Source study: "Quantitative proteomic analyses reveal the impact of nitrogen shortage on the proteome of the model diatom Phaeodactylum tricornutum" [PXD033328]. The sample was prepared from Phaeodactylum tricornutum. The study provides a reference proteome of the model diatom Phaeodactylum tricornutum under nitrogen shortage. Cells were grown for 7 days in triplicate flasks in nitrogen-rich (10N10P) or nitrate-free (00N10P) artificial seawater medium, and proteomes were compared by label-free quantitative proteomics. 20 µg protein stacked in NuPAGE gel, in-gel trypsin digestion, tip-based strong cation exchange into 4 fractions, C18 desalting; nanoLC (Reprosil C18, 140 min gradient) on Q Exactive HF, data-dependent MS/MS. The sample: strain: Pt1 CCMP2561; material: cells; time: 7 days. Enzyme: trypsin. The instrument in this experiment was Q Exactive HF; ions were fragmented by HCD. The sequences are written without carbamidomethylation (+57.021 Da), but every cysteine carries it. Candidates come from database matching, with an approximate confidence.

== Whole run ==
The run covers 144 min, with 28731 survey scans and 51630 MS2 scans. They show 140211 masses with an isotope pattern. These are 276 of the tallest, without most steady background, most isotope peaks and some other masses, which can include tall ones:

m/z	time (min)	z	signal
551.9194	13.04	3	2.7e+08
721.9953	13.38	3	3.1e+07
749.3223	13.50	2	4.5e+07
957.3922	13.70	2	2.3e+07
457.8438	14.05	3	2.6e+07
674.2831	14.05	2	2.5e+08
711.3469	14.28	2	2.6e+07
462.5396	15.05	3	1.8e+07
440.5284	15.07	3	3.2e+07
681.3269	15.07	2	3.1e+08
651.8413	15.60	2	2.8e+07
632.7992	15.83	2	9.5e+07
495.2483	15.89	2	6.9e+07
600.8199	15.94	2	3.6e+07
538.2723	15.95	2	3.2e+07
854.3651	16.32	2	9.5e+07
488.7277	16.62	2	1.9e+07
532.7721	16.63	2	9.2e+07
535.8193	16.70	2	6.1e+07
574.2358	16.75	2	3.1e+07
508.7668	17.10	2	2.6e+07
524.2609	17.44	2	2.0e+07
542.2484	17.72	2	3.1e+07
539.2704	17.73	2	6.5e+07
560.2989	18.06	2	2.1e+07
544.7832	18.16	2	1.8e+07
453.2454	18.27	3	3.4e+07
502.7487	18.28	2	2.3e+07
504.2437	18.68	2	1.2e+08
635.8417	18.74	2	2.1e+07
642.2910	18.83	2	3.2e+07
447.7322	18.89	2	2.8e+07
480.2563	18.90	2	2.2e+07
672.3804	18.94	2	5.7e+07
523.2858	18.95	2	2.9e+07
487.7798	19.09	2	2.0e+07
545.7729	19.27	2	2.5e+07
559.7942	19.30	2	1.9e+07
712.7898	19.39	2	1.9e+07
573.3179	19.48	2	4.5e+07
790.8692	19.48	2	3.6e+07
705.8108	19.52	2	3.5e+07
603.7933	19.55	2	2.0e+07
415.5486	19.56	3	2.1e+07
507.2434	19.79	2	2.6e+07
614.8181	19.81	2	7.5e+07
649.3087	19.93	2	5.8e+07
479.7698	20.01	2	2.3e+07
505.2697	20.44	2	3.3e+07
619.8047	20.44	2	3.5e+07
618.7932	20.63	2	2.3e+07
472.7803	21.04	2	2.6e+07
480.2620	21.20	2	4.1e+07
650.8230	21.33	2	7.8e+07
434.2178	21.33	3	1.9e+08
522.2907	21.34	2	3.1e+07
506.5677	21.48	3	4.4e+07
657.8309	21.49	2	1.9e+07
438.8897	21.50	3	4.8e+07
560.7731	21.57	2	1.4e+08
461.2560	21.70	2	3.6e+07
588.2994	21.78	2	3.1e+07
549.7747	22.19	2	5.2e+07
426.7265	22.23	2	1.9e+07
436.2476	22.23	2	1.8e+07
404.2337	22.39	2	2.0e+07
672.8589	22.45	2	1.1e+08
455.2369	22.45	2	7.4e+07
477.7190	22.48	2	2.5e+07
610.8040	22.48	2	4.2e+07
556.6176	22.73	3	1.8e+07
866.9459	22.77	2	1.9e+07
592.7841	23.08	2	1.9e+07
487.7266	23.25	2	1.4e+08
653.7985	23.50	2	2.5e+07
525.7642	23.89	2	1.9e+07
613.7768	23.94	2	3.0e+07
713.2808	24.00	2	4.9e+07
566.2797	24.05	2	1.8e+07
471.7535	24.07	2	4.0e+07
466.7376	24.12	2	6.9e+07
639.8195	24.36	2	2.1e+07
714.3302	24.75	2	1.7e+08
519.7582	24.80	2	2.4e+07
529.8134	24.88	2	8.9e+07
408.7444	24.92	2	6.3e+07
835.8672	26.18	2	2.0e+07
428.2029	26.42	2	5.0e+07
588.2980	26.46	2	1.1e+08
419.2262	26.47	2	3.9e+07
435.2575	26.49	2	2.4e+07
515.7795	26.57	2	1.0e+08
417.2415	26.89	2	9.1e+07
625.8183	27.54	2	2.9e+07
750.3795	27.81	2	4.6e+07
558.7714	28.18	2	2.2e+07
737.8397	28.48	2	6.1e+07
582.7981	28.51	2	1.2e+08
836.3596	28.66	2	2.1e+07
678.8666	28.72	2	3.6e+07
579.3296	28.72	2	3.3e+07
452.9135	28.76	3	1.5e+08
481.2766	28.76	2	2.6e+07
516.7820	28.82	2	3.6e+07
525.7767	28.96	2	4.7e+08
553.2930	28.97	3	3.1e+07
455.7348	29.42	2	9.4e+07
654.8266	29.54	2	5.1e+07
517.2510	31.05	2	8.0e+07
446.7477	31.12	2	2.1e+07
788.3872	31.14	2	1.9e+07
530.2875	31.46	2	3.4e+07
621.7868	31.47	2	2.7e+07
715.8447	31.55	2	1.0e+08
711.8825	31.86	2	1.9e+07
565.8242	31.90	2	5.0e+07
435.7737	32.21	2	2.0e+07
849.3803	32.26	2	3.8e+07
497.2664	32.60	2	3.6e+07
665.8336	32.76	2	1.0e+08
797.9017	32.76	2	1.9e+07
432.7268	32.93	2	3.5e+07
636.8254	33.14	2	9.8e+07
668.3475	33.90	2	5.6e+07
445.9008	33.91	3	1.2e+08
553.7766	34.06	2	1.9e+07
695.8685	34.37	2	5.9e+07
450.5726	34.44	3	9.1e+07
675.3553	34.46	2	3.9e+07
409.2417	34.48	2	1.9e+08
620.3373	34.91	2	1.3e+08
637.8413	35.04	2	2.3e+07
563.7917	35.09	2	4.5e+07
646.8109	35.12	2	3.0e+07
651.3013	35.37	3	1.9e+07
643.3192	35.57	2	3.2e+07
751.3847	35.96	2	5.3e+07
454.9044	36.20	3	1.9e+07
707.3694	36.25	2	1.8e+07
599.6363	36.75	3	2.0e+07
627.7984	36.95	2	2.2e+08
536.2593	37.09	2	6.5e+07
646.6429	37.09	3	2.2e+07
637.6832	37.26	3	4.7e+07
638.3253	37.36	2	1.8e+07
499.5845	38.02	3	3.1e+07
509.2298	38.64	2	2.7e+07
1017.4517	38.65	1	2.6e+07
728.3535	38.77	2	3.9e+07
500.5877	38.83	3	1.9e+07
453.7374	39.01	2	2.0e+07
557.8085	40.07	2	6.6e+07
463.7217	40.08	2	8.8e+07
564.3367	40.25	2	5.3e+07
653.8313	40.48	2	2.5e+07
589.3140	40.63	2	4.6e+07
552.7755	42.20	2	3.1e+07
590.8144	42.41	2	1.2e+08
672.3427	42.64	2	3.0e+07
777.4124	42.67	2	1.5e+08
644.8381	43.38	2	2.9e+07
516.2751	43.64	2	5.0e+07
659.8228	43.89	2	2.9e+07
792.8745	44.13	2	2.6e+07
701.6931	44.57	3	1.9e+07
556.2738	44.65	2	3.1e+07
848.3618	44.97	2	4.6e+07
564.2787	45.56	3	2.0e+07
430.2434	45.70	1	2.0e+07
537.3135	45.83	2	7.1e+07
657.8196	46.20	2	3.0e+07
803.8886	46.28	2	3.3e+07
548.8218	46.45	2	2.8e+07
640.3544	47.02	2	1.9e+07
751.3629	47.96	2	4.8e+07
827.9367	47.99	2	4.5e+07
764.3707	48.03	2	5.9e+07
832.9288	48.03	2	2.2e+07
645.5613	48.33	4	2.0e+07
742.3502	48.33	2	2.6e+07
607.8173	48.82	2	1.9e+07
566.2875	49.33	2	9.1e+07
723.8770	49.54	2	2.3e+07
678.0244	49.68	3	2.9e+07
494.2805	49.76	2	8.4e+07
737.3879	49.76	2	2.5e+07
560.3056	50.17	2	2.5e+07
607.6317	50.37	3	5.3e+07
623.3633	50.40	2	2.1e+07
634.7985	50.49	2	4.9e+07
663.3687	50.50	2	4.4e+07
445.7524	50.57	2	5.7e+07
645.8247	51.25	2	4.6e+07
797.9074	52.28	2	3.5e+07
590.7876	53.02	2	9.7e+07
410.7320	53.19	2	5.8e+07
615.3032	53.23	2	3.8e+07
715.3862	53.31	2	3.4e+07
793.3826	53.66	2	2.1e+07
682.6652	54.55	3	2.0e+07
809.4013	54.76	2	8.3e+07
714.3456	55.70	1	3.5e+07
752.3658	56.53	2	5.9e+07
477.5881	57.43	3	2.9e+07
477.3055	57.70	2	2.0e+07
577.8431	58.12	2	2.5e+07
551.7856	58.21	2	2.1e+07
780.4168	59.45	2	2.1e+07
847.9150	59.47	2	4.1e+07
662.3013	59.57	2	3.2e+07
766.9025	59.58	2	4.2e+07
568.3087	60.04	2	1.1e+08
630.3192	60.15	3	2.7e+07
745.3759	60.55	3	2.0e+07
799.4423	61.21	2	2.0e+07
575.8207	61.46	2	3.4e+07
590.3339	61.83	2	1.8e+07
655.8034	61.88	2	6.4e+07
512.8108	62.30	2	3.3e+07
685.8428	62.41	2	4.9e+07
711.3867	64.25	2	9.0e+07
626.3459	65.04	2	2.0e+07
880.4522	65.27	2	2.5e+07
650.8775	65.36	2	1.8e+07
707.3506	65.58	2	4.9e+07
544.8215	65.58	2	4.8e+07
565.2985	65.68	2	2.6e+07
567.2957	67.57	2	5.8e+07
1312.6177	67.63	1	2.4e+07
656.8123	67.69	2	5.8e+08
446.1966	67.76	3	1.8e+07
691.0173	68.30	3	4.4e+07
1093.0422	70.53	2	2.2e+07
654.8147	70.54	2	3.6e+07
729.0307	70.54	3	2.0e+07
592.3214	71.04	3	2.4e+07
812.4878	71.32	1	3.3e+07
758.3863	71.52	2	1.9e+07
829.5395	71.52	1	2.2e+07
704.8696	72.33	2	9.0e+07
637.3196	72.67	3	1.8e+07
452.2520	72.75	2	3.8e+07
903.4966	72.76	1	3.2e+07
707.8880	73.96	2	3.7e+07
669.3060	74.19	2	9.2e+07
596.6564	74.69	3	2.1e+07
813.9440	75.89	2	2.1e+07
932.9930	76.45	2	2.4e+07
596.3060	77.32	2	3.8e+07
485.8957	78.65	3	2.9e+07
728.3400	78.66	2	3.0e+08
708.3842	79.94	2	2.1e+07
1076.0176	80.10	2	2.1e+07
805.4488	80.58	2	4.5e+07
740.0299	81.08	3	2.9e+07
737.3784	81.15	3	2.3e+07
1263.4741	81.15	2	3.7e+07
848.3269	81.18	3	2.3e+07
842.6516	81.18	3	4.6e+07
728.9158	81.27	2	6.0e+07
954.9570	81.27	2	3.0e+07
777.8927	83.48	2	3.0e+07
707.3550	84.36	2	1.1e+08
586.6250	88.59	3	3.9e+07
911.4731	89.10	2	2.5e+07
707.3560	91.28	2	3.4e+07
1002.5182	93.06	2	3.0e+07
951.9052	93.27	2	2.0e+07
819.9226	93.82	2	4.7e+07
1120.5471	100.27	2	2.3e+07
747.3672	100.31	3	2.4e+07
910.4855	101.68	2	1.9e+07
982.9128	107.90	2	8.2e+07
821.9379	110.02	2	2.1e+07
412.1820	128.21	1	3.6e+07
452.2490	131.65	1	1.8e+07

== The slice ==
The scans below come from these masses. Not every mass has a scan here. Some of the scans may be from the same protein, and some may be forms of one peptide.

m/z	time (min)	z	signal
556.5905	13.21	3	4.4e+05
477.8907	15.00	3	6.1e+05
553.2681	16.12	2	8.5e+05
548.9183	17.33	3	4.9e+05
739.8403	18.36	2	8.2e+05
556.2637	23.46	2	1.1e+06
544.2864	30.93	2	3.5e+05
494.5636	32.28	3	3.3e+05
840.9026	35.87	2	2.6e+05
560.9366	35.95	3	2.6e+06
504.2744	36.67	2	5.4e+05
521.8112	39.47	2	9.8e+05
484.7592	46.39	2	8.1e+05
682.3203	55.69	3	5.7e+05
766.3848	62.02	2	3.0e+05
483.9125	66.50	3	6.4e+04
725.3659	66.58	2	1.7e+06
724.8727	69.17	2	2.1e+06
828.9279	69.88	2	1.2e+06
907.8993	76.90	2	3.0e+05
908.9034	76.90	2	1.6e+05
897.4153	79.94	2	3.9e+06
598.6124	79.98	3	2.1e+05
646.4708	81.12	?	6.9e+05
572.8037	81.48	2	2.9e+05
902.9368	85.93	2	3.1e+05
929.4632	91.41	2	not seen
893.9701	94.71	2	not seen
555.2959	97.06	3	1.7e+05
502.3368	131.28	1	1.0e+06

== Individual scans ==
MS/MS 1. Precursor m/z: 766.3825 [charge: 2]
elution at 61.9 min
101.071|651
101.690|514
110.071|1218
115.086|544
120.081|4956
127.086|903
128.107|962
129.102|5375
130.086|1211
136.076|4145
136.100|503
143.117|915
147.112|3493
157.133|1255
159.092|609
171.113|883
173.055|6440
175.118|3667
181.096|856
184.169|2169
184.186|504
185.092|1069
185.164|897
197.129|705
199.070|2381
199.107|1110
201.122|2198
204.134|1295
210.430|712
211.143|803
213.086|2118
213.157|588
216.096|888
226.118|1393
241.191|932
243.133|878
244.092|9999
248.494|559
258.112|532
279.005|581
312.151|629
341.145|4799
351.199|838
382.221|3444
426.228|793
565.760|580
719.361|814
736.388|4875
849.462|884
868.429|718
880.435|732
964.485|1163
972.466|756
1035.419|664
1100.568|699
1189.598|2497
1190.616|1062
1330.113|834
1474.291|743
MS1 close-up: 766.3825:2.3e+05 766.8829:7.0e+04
Fragment annotation:
147.112  y1 +K
736.388  y6
849.462  y7 +L
964.485  y8 +D
1189.598  y10 +PQ
173.055  b2 +DG
244.092  b3 +A
129.102  y1-H2O
130.086  y1-NH3
719.361  y6-NH3
216.096  a3
341.145  internal-PQD
101.071  immonium Q
136.076  immonium Y
Assignment: DGAVPQDLPYSLEK, 95%
Source protein: Uncharacterized protein (PHATRDRAFT_38174, B7G553)

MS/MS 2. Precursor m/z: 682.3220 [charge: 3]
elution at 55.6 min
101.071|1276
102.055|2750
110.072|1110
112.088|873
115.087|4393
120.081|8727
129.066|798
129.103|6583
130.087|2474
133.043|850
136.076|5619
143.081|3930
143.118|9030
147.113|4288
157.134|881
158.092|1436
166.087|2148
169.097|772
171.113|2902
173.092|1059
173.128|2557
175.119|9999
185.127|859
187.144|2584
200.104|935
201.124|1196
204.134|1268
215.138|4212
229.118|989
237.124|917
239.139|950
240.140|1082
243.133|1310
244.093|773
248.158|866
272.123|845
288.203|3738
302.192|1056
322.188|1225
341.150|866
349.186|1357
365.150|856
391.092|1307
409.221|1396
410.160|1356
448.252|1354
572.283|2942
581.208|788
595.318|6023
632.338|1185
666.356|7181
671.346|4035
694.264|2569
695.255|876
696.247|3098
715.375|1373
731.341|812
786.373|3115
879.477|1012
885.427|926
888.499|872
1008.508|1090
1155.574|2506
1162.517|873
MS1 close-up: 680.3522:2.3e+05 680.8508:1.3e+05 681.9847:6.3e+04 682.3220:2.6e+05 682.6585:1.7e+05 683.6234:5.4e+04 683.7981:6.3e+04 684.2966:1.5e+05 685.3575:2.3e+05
Fragment annotation:
175.119  y1 +R
349.186  y3 +SS
448.252  y4 +V
595.318  y5 +F
666.356  y6 +A
879.477  y8 +NV
1008.508  y9 +E
1155.574  y10 +F
143.081  b2 +AA
272.123  b3 +E
158.092  y1-NH3
166.087  y3-H2O^2
115.087  a2
391.092  internal-CDD
102.055  immonium E
112.088  immonium R-NH3
120.081  immonium F
133.043  immonium C(cam)
Assignment: AAECDDVKFENVAFVSSR as its M+1 isotope, 99%
Source protein: Uncharacterized protein (PHATRDRAFT_38174, B7G553)

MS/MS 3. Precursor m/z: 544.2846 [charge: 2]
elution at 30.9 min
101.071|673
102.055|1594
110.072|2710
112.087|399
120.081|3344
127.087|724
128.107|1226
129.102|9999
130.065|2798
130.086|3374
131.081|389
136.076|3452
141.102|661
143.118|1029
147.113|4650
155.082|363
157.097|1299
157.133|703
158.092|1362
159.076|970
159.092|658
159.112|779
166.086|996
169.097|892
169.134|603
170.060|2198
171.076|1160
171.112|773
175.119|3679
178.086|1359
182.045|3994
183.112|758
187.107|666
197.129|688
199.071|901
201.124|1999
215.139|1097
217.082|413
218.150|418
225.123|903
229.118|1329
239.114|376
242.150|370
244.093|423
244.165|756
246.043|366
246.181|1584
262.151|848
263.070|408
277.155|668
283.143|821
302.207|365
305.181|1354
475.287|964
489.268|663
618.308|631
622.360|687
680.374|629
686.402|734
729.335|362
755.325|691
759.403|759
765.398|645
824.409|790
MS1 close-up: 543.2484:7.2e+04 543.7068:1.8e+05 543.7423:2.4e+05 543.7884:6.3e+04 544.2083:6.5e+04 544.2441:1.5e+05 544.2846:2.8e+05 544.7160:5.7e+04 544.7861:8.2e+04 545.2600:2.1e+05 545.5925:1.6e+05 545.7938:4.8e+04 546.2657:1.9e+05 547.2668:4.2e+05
Fragment annotation:
147.113  y1 +K
246.181  y2 +V
489.268  y5 +AGD
618.308  y6 +E
229.118  b2 +LD
129.102  y1-H2O
130.086  y1-NH3
729.335  y7-NH3
201.124  a2
101.071  immonium Q
102.055  immonium E
Assignment: LDLQEAGDVK, 99%
Source protein: Branched-chain amino acid aminotransferase (PHATRDRAFT_50793, B7FTZ3)

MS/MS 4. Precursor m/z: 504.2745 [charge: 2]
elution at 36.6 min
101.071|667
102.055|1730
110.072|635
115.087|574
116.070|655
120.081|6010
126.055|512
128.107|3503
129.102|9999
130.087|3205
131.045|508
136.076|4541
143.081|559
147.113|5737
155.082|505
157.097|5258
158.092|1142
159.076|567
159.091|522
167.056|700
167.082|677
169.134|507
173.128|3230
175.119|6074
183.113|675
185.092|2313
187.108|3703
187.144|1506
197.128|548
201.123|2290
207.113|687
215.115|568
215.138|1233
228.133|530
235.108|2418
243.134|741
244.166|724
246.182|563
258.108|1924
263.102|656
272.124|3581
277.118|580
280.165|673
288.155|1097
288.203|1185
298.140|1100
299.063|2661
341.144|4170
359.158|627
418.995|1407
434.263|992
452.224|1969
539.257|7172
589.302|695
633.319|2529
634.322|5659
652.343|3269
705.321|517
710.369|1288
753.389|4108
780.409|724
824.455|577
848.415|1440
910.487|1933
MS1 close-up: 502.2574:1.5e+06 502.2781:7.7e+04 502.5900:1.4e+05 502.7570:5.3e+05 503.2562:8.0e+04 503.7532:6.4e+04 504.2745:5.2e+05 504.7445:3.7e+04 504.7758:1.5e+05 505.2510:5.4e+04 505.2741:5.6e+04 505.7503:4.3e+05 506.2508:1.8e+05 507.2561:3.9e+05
Fragment annotation:
147.113  y1 +K
246.182  y2 +V
780.409  y6
228.133  b3 +AGV
633.319  b6 +LEY
129.102  y1-H2O
130.087  y1-NH3
101.071  a2
102.055  immonium E
136.076  immonium Y
Assignment: AGVLEYEVK, 90%
Source protein: ABC transporter domain-containing protein (PTTT1_LOCUS4384, A0A8J9TDT9)

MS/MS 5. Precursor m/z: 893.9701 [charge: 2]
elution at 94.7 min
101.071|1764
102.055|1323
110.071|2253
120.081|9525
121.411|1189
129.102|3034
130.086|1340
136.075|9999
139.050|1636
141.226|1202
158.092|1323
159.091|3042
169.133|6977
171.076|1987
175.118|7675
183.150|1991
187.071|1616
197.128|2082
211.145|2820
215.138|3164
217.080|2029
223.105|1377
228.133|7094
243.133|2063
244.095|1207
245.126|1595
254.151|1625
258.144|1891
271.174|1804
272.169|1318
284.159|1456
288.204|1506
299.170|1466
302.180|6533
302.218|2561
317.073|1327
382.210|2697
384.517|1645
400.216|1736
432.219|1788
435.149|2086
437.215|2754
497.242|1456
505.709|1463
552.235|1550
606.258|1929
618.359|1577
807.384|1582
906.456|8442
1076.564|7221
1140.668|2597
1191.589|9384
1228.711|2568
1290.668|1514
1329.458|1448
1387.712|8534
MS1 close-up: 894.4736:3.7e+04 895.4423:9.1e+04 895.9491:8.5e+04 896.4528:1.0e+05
Fragment annotation:
175.118  y1 +R
437.215  y3 +FD
552.235  y4 +D
906.456  y7 +LIQ
1076.564  y9 +GL
1191.589  y10 +N[Deamidated]
1290.668  y11 +V
1387.712  y12 +P
228.133  b3 +GGL
299.170  b4 +A
400.216  b5 +T
158.092  y1-NH3
382.210  b5-H2O
271.174  a4
169.133  internal-PV-CO
197.128  internal-PV
101.071  immonium Q
120.081  immonium F
Assignment: GGLATPVN[Deamidated]GLLIQDFDR, 99%
Source protein: Branched-chain amino acid aminotransferase (PHATRDRAFT_50793, B7FTZ3)

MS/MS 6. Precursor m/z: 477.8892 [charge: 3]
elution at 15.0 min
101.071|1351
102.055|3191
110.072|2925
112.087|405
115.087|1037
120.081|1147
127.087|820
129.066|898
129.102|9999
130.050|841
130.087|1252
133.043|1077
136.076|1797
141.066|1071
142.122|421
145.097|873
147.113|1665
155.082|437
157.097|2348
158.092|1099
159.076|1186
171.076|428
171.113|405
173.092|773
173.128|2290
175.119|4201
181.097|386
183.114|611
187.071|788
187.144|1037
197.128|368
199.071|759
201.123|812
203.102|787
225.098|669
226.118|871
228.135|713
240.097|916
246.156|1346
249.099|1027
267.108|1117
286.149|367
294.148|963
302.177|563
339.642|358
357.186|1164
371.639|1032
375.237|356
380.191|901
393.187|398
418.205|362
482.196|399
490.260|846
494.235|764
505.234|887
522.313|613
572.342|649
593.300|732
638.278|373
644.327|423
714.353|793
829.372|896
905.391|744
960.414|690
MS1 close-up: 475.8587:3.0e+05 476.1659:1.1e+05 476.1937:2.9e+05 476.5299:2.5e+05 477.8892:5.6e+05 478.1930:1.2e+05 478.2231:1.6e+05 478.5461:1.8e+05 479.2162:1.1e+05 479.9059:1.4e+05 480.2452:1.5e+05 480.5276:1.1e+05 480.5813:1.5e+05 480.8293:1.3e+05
Fragment annotation:
175.119  y1 +R
375.237  y3 +VT
490.260  y4 +D
714.353  y6 +SH
829.372  y7 +D
960.414  y8 +M
158.092  y1-NH3
197.128  b2-H2O
187.144  a2
101.071  immonium Q
102.055  immonium E
110.072  immonium H
112.087  immonium R-NH3
Assignment: LTEQMDSHDVTR, 99%
Source protein: AB hydrolase-1 domain-containing protein (PTTT1_LOCUS34628, A0A8J9X701)

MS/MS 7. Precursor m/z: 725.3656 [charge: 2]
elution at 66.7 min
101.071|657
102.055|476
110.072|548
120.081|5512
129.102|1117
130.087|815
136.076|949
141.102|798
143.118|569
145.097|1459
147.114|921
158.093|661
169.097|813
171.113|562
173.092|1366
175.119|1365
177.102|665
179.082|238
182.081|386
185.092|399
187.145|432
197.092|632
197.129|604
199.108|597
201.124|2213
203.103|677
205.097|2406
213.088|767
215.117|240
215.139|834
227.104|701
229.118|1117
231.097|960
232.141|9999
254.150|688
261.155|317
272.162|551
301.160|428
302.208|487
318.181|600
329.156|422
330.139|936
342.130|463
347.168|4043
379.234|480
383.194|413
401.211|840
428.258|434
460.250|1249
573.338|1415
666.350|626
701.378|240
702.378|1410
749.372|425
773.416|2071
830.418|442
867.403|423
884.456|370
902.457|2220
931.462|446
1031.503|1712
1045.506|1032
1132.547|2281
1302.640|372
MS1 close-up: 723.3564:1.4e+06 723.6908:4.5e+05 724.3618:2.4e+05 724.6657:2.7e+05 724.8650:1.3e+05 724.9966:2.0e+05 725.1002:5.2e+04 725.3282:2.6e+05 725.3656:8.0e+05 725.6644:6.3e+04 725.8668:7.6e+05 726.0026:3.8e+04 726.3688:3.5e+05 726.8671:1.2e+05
Fragment annotation:
175.119  y1 +R
232.141  y2 +G
347.168  y3 +N[Deamidated]
460.250  y4 +I
573.338  y5 +I
702.378  y6 +E
773.416  y7 +A
902.457  y8 +E
1031.503  y9 +E
1132.547  y10 +T
205.097  b2 +FG
318.181  b3 +L
158.093  y1-NH3
215.117  y2-NH3
329.156  y3-H2O
330.139  y3-NH3
884.456  y8-H2O
177.102  a2
143.118  internal-GL-CO
171.113  internal-GL
187.145  internal-LT-CO
197.129  internal-LT-H2O
201.124  internal-IN[Deamidated]-CO
203.103  internal-TE-CO
213.088  internal-TE-H2O
215.139  internal-LT
229.118  internal-IN[Deamidated]
231.097  internal-TE
254.150  internal-GLT-H2O
272.162  internal-GLT
102.055  immonium E
120.081  immonium F
Assignment: FGLTEEAEIIN[Deamidated]GR, 99%
Source protein: Early light induced protein (LHL1, B7FNY6)

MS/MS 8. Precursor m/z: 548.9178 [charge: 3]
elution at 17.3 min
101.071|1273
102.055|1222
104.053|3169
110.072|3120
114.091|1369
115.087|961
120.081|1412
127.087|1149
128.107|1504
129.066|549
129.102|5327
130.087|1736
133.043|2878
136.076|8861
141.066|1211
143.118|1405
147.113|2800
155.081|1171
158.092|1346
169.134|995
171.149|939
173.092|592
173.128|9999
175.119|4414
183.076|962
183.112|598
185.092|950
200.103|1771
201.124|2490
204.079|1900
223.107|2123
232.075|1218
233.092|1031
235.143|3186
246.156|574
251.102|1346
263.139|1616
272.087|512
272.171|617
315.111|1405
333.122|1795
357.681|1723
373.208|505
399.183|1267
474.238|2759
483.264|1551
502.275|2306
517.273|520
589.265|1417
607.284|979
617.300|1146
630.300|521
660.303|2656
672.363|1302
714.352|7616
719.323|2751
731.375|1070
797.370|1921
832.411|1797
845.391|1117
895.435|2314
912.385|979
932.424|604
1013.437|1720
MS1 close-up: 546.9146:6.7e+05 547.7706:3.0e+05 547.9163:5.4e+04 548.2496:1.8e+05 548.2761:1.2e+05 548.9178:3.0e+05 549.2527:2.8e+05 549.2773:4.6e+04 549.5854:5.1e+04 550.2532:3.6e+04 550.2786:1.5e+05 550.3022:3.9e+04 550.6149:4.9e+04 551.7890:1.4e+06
Fragment annotation:
175.119  y1 +R
474.238  y4 +GNQ
589.265  y5 +D
660.303  y6 +A
797.370  y7 +H
399.183  y7^2
912.385  y8 +D
1013.437  y9 +T
607.284  y11^2 +TV
201.124  b2 +SL
158.092  y1-NH3
183.112  b2-H2O
173.128  a2
315.111  internal-CAT-H2O
333.122  internal-CAT
373.208  internal-ATVT
101.071  immonium Q
110.072  immonium H
133.043  immonium C(cam)
Assignment: SLCATVTDHADGNQR, 99%
Source protein: Uncharacterized protein (PHATRDRAFT_38174, B7G553)

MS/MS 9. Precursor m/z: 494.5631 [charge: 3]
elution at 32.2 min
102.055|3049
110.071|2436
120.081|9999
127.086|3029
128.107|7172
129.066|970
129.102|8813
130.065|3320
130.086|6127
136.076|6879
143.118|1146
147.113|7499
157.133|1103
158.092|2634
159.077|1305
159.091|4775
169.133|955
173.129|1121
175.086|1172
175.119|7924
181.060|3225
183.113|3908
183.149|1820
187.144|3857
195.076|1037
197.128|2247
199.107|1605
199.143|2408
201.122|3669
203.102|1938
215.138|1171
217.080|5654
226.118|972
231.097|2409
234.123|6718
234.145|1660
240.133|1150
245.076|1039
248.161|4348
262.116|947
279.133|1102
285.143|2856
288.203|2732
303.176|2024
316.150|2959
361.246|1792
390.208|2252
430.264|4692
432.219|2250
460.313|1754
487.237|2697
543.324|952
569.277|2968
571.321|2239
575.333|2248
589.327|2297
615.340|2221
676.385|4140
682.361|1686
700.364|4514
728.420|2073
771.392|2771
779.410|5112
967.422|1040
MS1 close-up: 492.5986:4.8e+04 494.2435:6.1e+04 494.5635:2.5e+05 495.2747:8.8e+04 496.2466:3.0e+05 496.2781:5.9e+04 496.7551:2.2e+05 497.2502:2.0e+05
Fragment annotation:
175.119  y1 +R
303.176  y3 +GA
432.219  y4 +E
569.277  y5 +H
285.143  y5^2
682.361  y6 +L
779.410  y7 +P
390.208  y7^2
245.076  b2 +DE
158.092  y1-NH3
217.080  a2
102.055  immonium E
110.071  immonium H
159.091  immonium W
Assignment: DENGWTPLHEGAR, 99%
Source protein: Uncharacterized protein (PHATRDRAFT_49425, B7GAJ5)

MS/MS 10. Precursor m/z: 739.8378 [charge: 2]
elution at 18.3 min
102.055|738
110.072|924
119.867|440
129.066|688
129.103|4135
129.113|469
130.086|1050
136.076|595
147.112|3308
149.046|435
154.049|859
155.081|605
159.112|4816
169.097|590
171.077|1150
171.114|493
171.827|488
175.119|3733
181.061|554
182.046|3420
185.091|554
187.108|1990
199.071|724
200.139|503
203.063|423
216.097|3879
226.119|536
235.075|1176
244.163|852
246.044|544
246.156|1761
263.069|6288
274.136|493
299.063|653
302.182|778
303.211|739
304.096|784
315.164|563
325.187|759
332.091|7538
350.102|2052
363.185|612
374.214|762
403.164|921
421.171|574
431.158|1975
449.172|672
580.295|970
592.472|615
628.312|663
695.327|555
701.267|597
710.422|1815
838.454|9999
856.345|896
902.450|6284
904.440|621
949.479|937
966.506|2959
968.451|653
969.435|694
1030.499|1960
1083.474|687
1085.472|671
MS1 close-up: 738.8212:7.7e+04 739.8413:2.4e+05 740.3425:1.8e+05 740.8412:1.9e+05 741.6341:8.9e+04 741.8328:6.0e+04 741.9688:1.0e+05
Fragment annotation:
175.119  y1 +R
246.156  y2 +A
374.214  y3 +Q
902.450  y8
1030.499  y9 +Q
263.069  b2 +DM[Oxidation]
350.102  b3 +S
449.172  b4 +V
628.312  y6-CH4SO
838.454  y8-CH4SO
966.506  y9-CH4SO
199.071  b2-CH4SO
332.091  b3-H2O
431.158  b4-H2O
235.075  a2
315.164  internal-SVQ
325.187  internal-VQP
129.113  immonium R
Assignment: DM[Oxidation]SVQPLGNM[Oxidation]QAR, 99%
Source protein: Uncharacterized protein (PHATRDRAFT_49425, B7GAJ5)

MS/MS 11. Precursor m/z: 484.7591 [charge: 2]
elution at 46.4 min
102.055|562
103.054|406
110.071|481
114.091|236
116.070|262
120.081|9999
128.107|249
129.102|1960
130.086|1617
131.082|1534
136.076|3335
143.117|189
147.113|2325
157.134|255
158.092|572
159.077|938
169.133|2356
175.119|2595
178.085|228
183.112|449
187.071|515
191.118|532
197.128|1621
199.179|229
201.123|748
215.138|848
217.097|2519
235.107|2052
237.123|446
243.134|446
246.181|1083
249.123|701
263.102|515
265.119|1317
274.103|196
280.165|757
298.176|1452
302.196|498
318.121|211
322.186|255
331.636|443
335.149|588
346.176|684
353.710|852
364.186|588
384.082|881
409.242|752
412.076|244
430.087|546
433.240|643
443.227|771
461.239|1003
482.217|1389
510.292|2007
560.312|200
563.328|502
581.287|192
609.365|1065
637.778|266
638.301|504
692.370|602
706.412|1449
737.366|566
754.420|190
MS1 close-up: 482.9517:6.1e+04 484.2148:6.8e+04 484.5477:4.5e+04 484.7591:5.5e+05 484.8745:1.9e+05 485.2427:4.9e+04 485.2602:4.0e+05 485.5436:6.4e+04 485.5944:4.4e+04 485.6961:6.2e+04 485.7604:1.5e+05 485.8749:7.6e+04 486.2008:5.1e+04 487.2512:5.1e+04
Fragment annotation:
147.113  y1 +K
246.181  y2 +V
409.242  y3 +Y
510.292  y4 +T
609.365  y5 +V
706.412  y6 +P
353.710  y6^2
263.102  b2 +FD
129.102  y1-H2O
130.086  y1-NH3
235.107  a2
169.133  internal-PV-CO
183.112  internal-VT-H2O
197.128  internal-PV
201.123  internal-VT
237.123  internal-TY-CO
265.119  internal-TY
280.165  internal-PVT-H2O
298.176  internal-PVT
346.176  internal-VTY-H2O
364.186  internal-VTY
461.239  internal-PVTY
120.081  immonium F
136.076  immonium Y
Assignment: FDPVTYVK, 99%
Source protein: AB hydrolase-1 domain-containing protein (PTTT1_LOCUS34628, A0A8J9X701)

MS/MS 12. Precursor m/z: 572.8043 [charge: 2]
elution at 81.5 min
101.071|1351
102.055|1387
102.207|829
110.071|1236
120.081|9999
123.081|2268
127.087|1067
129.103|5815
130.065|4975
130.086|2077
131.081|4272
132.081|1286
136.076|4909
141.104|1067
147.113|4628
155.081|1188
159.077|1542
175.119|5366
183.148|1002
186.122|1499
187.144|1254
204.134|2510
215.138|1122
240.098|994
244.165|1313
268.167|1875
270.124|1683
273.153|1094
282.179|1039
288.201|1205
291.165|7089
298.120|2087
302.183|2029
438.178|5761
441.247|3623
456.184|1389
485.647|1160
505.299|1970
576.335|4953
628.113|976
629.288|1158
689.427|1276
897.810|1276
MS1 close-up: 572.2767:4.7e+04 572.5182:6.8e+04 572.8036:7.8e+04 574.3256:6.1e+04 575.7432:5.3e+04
Fragment annotation:
147.113  y1 +K
204.134  y2 +G
291.165  y3 +S
505.299  y5 +TI
576.335  y6 +A
689.427  y7 +L
298.120  b2 +[Gln->pyro-Glu]-QW
456.184  b4 +GT
129.103  y1-H2O
130.086  y1-NH3
186.122  y2-H2O
273.153  y3-H2O
438.178  b4-H2O
270.124  a2
101.071  immonium Q
Assignment: [Gln->pyro-Glu]-QWGTLATISGK, 99%
Source protein: Early light induced protein (LHL1, B7FNY6)

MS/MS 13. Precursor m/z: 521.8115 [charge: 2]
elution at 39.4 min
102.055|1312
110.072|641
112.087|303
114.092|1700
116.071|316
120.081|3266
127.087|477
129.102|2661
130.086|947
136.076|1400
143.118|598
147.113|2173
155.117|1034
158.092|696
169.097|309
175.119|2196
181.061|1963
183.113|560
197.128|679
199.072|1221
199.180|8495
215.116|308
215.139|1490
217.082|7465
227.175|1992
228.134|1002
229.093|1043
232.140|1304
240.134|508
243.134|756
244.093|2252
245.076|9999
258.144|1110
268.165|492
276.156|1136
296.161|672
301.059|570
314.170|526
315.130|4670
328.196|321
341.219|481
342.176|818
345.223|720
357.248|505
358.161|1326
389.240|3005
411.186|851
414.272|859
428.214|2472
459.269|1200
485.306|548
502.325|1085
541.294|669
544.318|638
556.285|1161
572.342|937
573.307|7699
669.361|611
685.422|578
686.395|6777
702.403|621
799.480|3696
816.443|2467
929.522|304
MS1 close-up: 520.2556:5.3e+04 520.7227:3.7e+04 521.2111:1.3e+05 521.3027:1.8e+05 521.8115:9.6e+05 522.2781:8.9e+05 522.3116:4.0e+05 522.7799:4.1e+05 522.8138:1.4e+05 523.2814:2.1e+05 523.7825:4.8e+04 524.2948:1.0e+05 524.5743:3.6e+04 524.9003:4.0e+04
Fragment annotation:
147.113  y1 +K
276.156  y2 +E
389.240  y3 +L
502.325  y4 +I
702.403  y6 +EA
816.443  y7 +N
929.522  y8 +I
227.175  b2 +II
341.219  b3 +N
541.294  b5 +EA
129.102  y1-H2O
130.086  y1-NH3
258.144  y2-H2O
199.180  a2
296.161  internal-EAI-H2O
314.170  internal-EAI
315.130  internal-NEA
428.214  internal-INEA
102.055  immonium E
Assignment: IINEAILEK, 99%
Source protein: Cytidyltransferase-like domain-containing protein (PHATRDRAFT_48302, B7G6N9)
Probable co-eluting peptide: DELINNLGR (2+), giving y1 175.119, y2 232.140, b2 245.076, y3 345.223, b3 358.161, y4 459.269, y5 573.307, y6 686.395, y7 799.480

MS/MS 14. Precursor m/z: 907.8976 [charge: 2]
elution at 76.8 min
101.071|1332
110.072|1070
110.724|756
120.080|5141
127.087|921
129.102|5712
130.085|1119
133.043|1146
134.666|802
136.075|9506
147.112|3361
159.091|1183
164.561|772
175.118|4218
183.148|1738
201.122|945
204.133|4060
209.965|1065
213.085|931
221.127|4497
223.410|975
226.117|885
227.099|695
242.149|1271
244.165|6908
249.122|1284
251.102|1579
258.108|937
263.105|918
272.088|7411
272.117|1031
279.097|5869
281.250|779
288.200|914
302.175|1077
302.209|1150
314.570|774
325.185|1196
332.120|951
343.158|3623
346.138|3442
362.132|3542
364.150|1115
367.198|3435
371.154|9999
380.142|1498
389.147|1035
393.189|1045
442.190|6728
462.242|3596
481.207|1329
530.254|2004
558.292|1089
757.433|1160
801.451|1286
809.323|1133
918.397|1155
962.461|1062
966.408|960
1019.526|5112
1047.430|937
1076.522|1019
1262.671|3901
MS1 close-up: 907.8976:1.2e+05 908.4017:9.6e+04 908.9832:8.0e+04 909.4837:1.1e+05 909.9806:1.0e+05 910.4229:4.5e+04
Fragment annotation:
147.112  y1 +K
204.133  y2 +G
367.198  y3 +Y
530.254  y4 +Y
918.397  y7 +CVE
1047.430  y8 +E
279.097  b2 +YD
380.142  b3 +T
129.102  y1-H2O
130.085  y1-NH3
362.132  b3-H2O
251.102  a2
346.138  internal-DTF-H2O
364.150  internal-DTF
389.147  internal-ECV
101.071  immonium Q
120.080  immonium F
133.043  immonium C(cam)
136.075  immonium Y
Assignment: YDTFLQECVEYYGK, 99%
Source protein: Uncharacterized protein (PHATRDRAFT_49425, B7GAJ5)

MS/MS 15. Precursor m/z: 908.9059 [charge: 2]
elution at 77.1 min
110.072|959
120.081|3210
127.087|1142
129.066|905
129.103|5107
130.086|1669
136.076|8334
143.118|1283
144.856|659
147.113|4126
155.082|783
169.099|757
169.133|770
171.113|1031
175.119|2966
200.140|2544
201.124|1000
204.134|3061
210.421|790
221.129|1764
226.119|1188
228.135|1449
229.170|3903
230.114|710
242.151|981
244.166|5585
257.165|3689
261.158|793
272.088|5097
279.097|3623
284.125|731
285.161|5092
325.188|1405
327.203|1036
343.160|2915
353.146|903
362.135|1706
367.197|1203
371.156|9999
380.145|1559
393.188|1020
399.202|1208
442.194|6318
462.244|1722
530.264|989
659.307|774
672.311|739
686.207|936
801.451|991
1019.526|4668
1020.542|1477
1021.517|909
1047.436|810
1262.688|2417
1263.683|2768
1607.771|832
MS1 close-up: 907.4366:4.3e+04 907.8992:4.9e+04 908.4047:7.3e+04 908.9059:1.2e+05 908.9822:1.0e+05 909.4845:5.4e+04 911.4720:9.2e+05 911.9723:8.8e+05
Fragment annotation:
147.113  y1 +K
204.134  y2 +G
367.197  y3 +Y
530.264  y4 +Y
659.307  y5 +E
1047.436  y8 +ECV
279.097  b2 +YD
380.145  b3 +T
129.103  y1-H2O
130.086  y1-NH3
362.135  b3-H2O
120.081  immonium F
136.076  immonium Y
Assignment: YDTFLQECVEYYGK as its M+2 isotope, 99%
Source protein: Uncharacterized protein (PHATRDRAFT_49425, B7GAJ5)

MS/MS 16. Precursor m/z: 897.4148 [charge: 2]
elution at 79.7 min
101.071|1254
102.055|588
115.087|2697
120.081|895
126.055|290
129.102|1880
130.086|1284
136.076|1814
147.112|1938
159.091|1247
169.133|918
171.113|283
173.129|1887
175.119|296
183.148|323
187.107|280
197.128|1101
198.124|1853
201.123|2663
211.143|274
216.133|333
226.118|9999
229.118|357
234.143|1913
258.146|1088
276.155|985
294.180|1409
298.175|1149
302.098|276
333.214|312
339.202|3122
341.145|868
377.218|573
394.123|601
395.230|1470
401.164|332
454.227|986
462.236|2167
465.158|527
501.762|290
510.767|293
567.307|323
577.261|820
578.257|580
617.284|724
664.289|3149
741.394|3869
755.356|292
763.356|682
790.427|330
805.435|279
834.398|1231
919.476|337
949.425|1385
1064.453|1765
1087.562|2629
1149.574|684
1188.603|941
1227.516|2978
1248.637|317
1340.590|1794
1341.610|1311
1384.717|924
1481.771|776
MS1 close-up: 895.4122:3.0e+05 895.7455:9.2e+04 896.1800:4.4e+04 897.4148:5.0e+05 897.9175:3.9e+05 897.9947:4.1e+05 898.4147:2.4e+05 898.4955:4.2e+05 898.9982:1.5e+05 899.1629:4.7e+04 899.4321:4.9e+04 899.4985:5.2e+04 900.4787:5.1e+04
Fragment annotation:
147.112  y1 +K
276.155  y2 +E
462.236  y3 +W
577.261  y4 +D
664.289  y5 +S
763.356  y6 +V
834.398  y7 +A
949.425  y8 +D
1064.453  y9 +D
1227.516  y10 +Y
1340.590  y11 +L
229.118  b2 +ID
454.227  b4 +PQ
567.307  b5 +L
129.102  y1-H2O
130.086  y1-NH3
258.146  y2-H2O
201.123  a2
298.175  a3
302.098  internal-DDA
339.202  internal-PQL
341.145  internal-DPQ
394.123  internal-YDD
401.164  internal-DDAV
465.158  internal-YDDA
101.071  immonium Q
102.055  immonium E
136.076  immonium Y
159.091  immonium W
Assignment: IDPQLYDDAVSDWEK, 99%
Source protein: Early light induced protein (LHL1, B7FNY6)

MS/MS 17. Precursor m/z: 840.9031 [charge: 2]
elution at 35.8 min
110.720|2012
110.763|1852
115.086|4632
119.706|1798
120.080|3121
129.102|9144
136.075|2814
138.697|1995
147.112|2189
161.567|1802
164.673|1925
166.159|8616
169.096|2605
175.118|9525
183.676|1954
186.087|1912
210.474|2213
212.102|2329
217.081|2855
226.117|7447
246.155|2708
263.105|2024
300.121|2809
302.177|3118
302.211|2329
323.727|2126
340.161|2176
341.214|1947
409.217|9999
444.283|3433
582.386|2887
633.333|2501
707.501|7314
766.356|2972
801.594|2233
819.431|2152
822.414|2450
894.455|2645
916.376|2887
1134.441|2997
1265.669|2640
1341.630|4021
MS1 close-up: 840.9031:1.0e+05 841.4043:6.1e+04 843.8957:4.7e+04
Fragment annotation:
175.118  y1 +R
246.155  y2 +A
409.217  y3 +Y
894.455  y7
1341.630  y12
212.102  b3 +GGP
340.161  b4 +Q
186.087  internal-GGA
120.080  immonium F
136.075  immonium Y
Assignment: GGPQGGAFDKEIDYAR, 90%
Source protein: peptidylprolyl isomerase (PTTT1_LOCUS14884, A0A8J9S3Z4)

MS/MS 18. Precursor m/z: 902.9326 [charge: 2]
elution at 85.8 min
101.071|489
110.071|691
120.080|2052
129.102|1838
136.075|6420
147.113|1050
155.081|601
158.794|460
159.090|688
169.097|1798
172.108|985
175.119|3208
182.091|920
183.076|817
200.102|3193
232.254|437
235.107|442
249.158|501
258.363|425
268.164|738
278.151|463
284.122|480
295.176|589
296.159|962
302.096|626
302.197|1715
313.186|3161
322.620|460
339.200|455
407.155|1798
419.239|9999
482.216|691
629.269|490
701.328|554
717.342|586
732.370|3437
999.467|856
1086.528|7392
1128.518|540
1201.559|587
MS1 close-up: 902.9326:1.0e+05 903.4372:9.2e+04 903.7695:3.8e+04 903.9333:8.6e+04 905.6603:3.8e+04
Fragment annotation:
175.119  y1 +R
419.239  y3 +PF
732.370  y6 +PTD
1086.528  y9 +PAW
1201.559  y10 +D
200.102  b2 +QA
313.186  b3 +I
182.091  b2-H2O
183.076  b2-NH3
295.176  b3-H2O
296.159  b3-NH3
701.328  b6-H2O
101.071  a1
172.108  a2
169.097  internal-PA
284.122  internal-DPA
407.155  internal-YQD
120.080  immonium F
136.075  immonium Y
159.090  immonium W
Assignment: QAIYQDPAWPTDPFR, 99%
Source protein: AB hydrolase-1 domain-containing protein (PTTT1_LOCUS34628, A0A8J9X701)

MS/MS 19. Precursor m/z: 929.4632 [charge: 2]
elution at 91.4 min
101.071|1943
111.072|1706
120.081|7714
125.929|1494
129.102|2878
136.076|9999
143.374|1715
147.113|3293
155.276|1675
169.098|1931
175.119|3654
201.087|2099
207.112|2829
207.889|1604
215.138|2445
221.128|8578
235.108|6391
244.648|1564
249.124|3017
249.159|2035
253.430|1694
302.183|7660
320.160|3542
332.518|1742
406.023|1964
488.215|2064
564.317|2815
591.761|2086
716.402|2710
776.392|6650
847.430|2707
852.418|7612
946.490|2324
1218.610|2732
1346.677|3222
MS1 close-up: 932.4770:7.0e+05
Fragment annotation: nothing assigned
Assignment: not identified

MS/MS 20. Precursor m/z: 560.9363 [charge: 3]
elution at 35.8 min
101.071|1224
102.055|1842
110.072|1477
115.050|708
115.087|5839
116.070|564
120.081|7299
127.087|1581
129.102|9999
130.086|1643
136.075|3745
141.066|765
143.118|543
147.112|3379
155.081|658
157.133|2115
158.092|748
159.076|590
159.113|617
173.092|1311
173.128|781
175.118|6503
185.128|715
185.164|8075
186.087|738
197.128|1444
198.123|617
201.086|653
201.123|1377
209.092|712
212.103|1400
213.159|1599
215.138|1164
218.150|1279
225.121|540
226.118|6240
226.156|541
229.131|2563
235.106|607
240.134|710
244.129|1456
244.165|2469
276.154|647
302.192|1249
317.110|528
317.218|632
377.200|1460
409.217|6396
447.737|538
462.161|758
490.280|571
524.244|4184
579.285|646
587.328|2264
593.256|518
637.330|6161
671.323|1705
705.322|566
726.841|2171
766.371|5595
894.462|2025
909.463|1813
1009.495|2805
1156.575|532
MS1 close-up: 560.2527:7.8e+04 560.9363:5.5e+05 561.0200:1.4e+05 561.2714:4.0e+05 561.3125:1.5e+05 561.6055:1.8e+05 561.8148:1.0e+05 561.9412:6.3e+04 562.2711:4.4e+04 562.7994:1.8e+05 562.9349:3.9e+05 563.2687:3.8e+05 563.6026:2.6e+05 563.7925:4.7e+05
Same neutral mass as scan 17, in a different charge state and at about the same time. Recurring here: scan 17's b3, y1, y3 and y7.
Fragment annotation:
175.118  y1 +R
409.217  y3 +YA
524.244  y4 +D
637.330  y5 +I
766.371  y6 +E
894.462  y7 +K
447.737  y7^2
1009.495  y8 +D
1156.575  y9 +F
671.323  y12^2 +GGA
115.050  b2 +GG
212.103  b3 +P
579.285  b12^2
158.092  y1-NH3
229.131  y2-NH3
726.841  y13-NH3^2
127.087  internal-GP-CO
155.081  internal-GP
186.087  internal-QG
198.123  internal-PQ-CO
226.118  internal-PQ
235.106  internal-YA
244.129  internal-DK
101.071  immonium Q
102.055  immonium E
120.081  immonium F
136.075  immonium Y
Assignment: GGPQGGAFDKEIDYAR, 99%
Source protein: peptidylprolyl isomerase (PTTT1_LOCUS14884, A0A8J9S3Z4)

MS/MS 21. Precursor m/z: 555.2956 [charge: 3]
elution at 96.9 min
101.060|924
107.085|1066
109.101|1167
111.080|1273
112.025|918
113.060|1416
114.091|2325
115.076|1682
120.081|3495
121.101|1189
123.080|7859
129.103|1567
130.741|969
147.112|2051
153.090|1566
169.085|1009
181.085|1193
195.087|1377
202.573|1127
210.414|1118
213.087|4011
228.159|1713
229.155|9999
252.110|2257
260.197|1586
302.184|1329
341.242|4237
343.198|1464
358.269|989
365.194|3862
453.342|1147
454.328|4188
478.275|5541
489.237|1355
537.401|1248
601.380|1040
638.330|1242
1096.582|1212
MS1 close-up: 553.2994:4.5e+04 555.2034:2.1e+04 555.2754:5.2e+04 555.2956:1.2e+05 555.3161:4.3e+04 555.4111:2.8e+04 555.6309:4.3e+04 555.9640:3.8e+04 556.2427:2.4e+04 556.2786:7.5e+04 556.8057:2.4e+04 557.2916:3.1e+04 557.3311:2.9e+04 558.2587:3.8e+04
Fragment annotation:
147.112  y1 +K
260.197  y2 +L
195.087  b2 +GH
252.110  b3 +G
365.194  b4 +L
478.275  b5 +I
129.103  y1-H2O
Assignment: GHGLIPDPEM[Oxidation]LLDLK, 90%
Source protein: Early light induced protein (LHL1, B7FNY6)

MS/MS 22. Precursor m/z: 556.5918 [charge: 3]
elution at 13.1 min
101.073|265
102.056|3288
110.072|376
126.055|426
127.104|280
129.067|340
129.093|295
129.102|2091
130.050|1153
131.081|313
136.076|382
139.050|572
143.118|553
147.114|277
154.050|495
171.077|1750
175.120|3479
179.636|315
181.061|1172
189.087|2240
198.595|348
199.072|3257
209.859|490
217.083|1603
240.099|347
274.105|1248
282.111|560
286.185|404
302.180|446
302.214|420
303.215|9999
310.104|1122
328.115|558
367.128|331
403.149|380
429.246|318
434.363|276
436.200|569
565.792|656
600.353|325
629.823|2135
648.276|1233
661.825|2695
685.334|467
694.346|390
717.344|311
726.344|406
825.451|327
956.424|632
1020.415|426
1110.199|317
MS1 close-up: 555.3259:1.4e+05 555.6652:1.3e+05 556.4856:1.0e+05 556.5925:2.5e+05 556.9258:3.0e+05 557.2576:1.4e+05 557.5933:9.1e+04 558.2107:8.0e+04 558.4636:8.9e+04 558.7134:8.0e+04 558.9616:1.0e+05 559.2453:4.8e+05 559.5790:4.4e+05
Fragment annotation:
175.120  y1 +R
661.825  y11^2
726.344  y12^2 +E
217.083  b2 +TD
717.344  y12-H2O^2
199.072  b2-H2O
328.115  b3-H2O
189.087  a2
102.056  immonium E
Assignment: TDESNERDAIQFSR, 60%
Source protein: beta-glucosidase (PTTT1_LOCUS55197, A0A8J9X938), if the peptide is right

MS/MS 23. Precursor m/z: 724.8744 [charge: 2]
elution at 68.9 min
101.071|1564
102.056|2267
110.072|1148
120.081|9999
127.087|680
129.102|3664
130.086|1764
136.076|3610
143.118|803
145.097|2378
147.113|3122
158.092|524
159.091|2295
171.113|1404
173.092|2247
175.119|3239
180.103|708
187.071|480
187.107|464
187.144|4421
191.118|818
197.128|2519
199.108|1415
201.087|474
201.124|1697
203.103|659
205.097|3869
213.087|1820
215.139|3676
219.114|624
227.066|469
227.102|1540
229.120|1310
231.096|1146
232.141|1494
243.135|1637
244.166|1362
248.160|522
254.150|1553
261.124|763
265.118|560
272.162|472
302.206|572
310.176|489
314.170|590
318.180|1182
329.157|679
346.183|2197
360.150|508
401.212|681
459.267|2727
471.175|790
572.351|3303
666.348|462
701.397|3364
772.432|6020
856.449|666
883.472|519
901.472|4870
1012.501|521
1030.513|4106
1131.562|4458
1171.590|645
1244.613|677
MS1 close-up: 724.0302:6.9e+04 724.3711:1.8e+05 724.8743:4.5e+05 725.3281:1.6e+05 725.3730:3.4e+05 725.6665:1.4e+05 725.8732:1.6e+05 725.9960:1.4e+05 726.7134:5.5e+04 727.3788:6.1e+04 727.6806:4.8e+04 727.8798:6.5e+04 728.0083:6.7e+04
Compared with scan 7, this peptide measures about 0.98 Da lighter. Recurring here: that scan's b2, b3, y1 and y2. Shifted by that mass: that scan's y3 to 346.183, y4 to 459.267, y5 to 572.351, y6 to 701.397, y7 to 772.432.
Fragment annotation:
175.119  y1 +R
232.141  y2 +G
346.183  y3 +N
459.267  y4 +I
572.351  y5 +I
701.397  y6 +E
772.432  y7 +A
901.472  y8 +E
1030.513  y9 +E
1131.562  y10 +T
205.097  b2 +FG
318.180  b3 +L
158.092  y1-NH3
329.157  y3-NH3
883.472  y8-H2O
1012.501  y9-H2O
401.212  b4-H2O
143.118  internal-GL-CO
171.113  internal-GL
173.092  internal-EA-CO
187.144  internal-LT-CO
197.128  internal-LT-H2O
201.087  internal-EA
203.103  internal-TE-CO
213.087  internal-TE-H2O
215.139  internal-LT
231.096  internal-TE
243.135  internal-EI
254.150  internal-GLT-H2O
272.162  internal-GLT
314.170  internal-AEI
102.056  immonium E
120.081  immonium F
Assignment: FGLTEEAEIINGR, 99%
Source protein: Early light induced protein (LHL1, B7FNY6)

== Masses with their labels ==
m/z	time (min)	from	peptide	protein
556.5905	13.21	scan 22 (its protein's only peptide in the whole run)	TDESNERDAIQFSR (uncertain)	beta-glucosidase (A0A8J9X938), if the peptide is right (rests on one peptide)
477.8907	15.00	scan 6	LTEQMDSHDVTR	AB hydrolase-1 domain-containing protein (A0A8J9X701)
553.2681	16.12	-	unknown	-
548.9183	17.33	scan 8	SLCATVTDHADGNQR	Uncharacterized protein (B7G553)
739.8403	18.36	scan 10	DM[Oxidation]SVQPLGNM[Oxidation]QAR	Uncharacterized protein (B7GAJ5)
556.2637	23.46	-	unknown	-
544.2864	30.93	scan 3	LDLQEAGDVK	Branched-chain amino acid aminotransferase (B7FTZ3)
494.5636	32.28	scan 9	DENGWTPLHEGAR	Uncharacterized protein (B7GAJ5)
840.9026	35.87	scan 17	GGPQGGAFDKEIDYAR	peptidylprolyl isomerase (A0A8J9S3Z4)
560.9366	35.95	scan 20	GGPQGGAFDKEIDYAR	peptidylprolyl isomerase (A0A8J9S3Z4)
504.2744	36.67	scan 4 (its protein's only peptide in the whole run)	AGVLEYEVK	ABC transporter domain-containing protein (A0A8J9TDT9) (rests on one peptide)
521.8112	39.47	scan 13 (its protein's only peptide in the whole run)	IINEAILEK	Cytidyltransferase-like domain-containing protein (B7G6N9) (rests on one peptide)
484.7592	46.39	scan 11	FDPVTYVK	AB hydrolase-1 domain-containing protein (A0A8J9X701)
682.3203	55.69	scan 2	AAECDDVKFENVAFVSSR as its M+1 isotope	Uncharacterized protein (B7G553)
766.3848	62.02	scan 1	DGAVPQDLPYSLEK	Uncharacterized protein (B7G553)
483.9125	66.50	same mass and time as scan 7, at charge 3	FGLTEEAEIIN[Deamidated]GR	LHL1
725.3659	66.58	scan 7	FGLTEEAEIIN[Deamidated]GR	LHL1
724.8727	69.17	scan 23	FGLTEEAEIINGR	LHL1
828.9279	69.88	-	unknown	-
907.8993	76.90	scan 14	YDTFLQECVEYYGK	Uncharacterized protein (B7GAJ5)
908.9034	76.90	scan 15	YDTFLQECVEYYGK as its M+2 isotope	Uncharacterized protein (B7GAJ5)
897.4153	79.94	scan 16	IDPQLYDDAVSDWEK	LHL1
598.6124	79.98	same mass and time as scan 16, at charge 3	IDPQLYDDAVSDWEK	LHL1
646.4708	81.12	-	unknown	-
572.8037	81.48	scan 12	[Gln->pyro-Glu]-QWGTLATISGK	LHL1
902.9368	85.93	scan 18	QAIYQDPAWPTDPFR	AB hydrolase-1 domain-containing protein (A0A8J9X701)
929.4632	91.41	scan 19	unknown	-
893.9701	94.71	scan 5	GGLATPVN[Deamidated]GLLIQDFDR	Branched-chain amino acid aminotransferase (B7FTZ3)
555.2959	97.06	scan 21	GHGLIPDPEM[Oxidation]LLDLK	LHL1
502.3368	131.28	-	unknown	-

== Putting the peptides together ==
- Scans 1, 2 and 8: 3 peptides of Uncharacterized protein (PHATRDRAFT_38174, B7G553). These scans cover residues 120-133, 301-315 and 622-639 of its 721 residues.
- Scans 3 and 5: 2 peptides of Branched-chain amino acid aminotransferase (PHATRDRAFT_50793, B7FTZ3). These scans cover residues 220-236 and 360-369 of its 409 residues.
- Scans 6, 11 and 18: 3 peptides of AB hydrolase-1 domain-containing protein (PTTT1_LOCUS34628, A0A8J9X701). These scans cover residues 191-205 and 272-291 of its 378 residues.
- Scans 7, 12, 16, 21 and 23: 4 peptides of Early light induced protein (LHL1, B7FNY6). These scans cover residues 38-52, 91-116 and 179-191 of its 224 residues.
- Scans 9, 10, 14 and 15: 3 peptides of Uncharacterized protein (PHATRDRAFT_49425, B7GAJ5). These scans cover residues 100-126 and 433-445 of its 504 residues.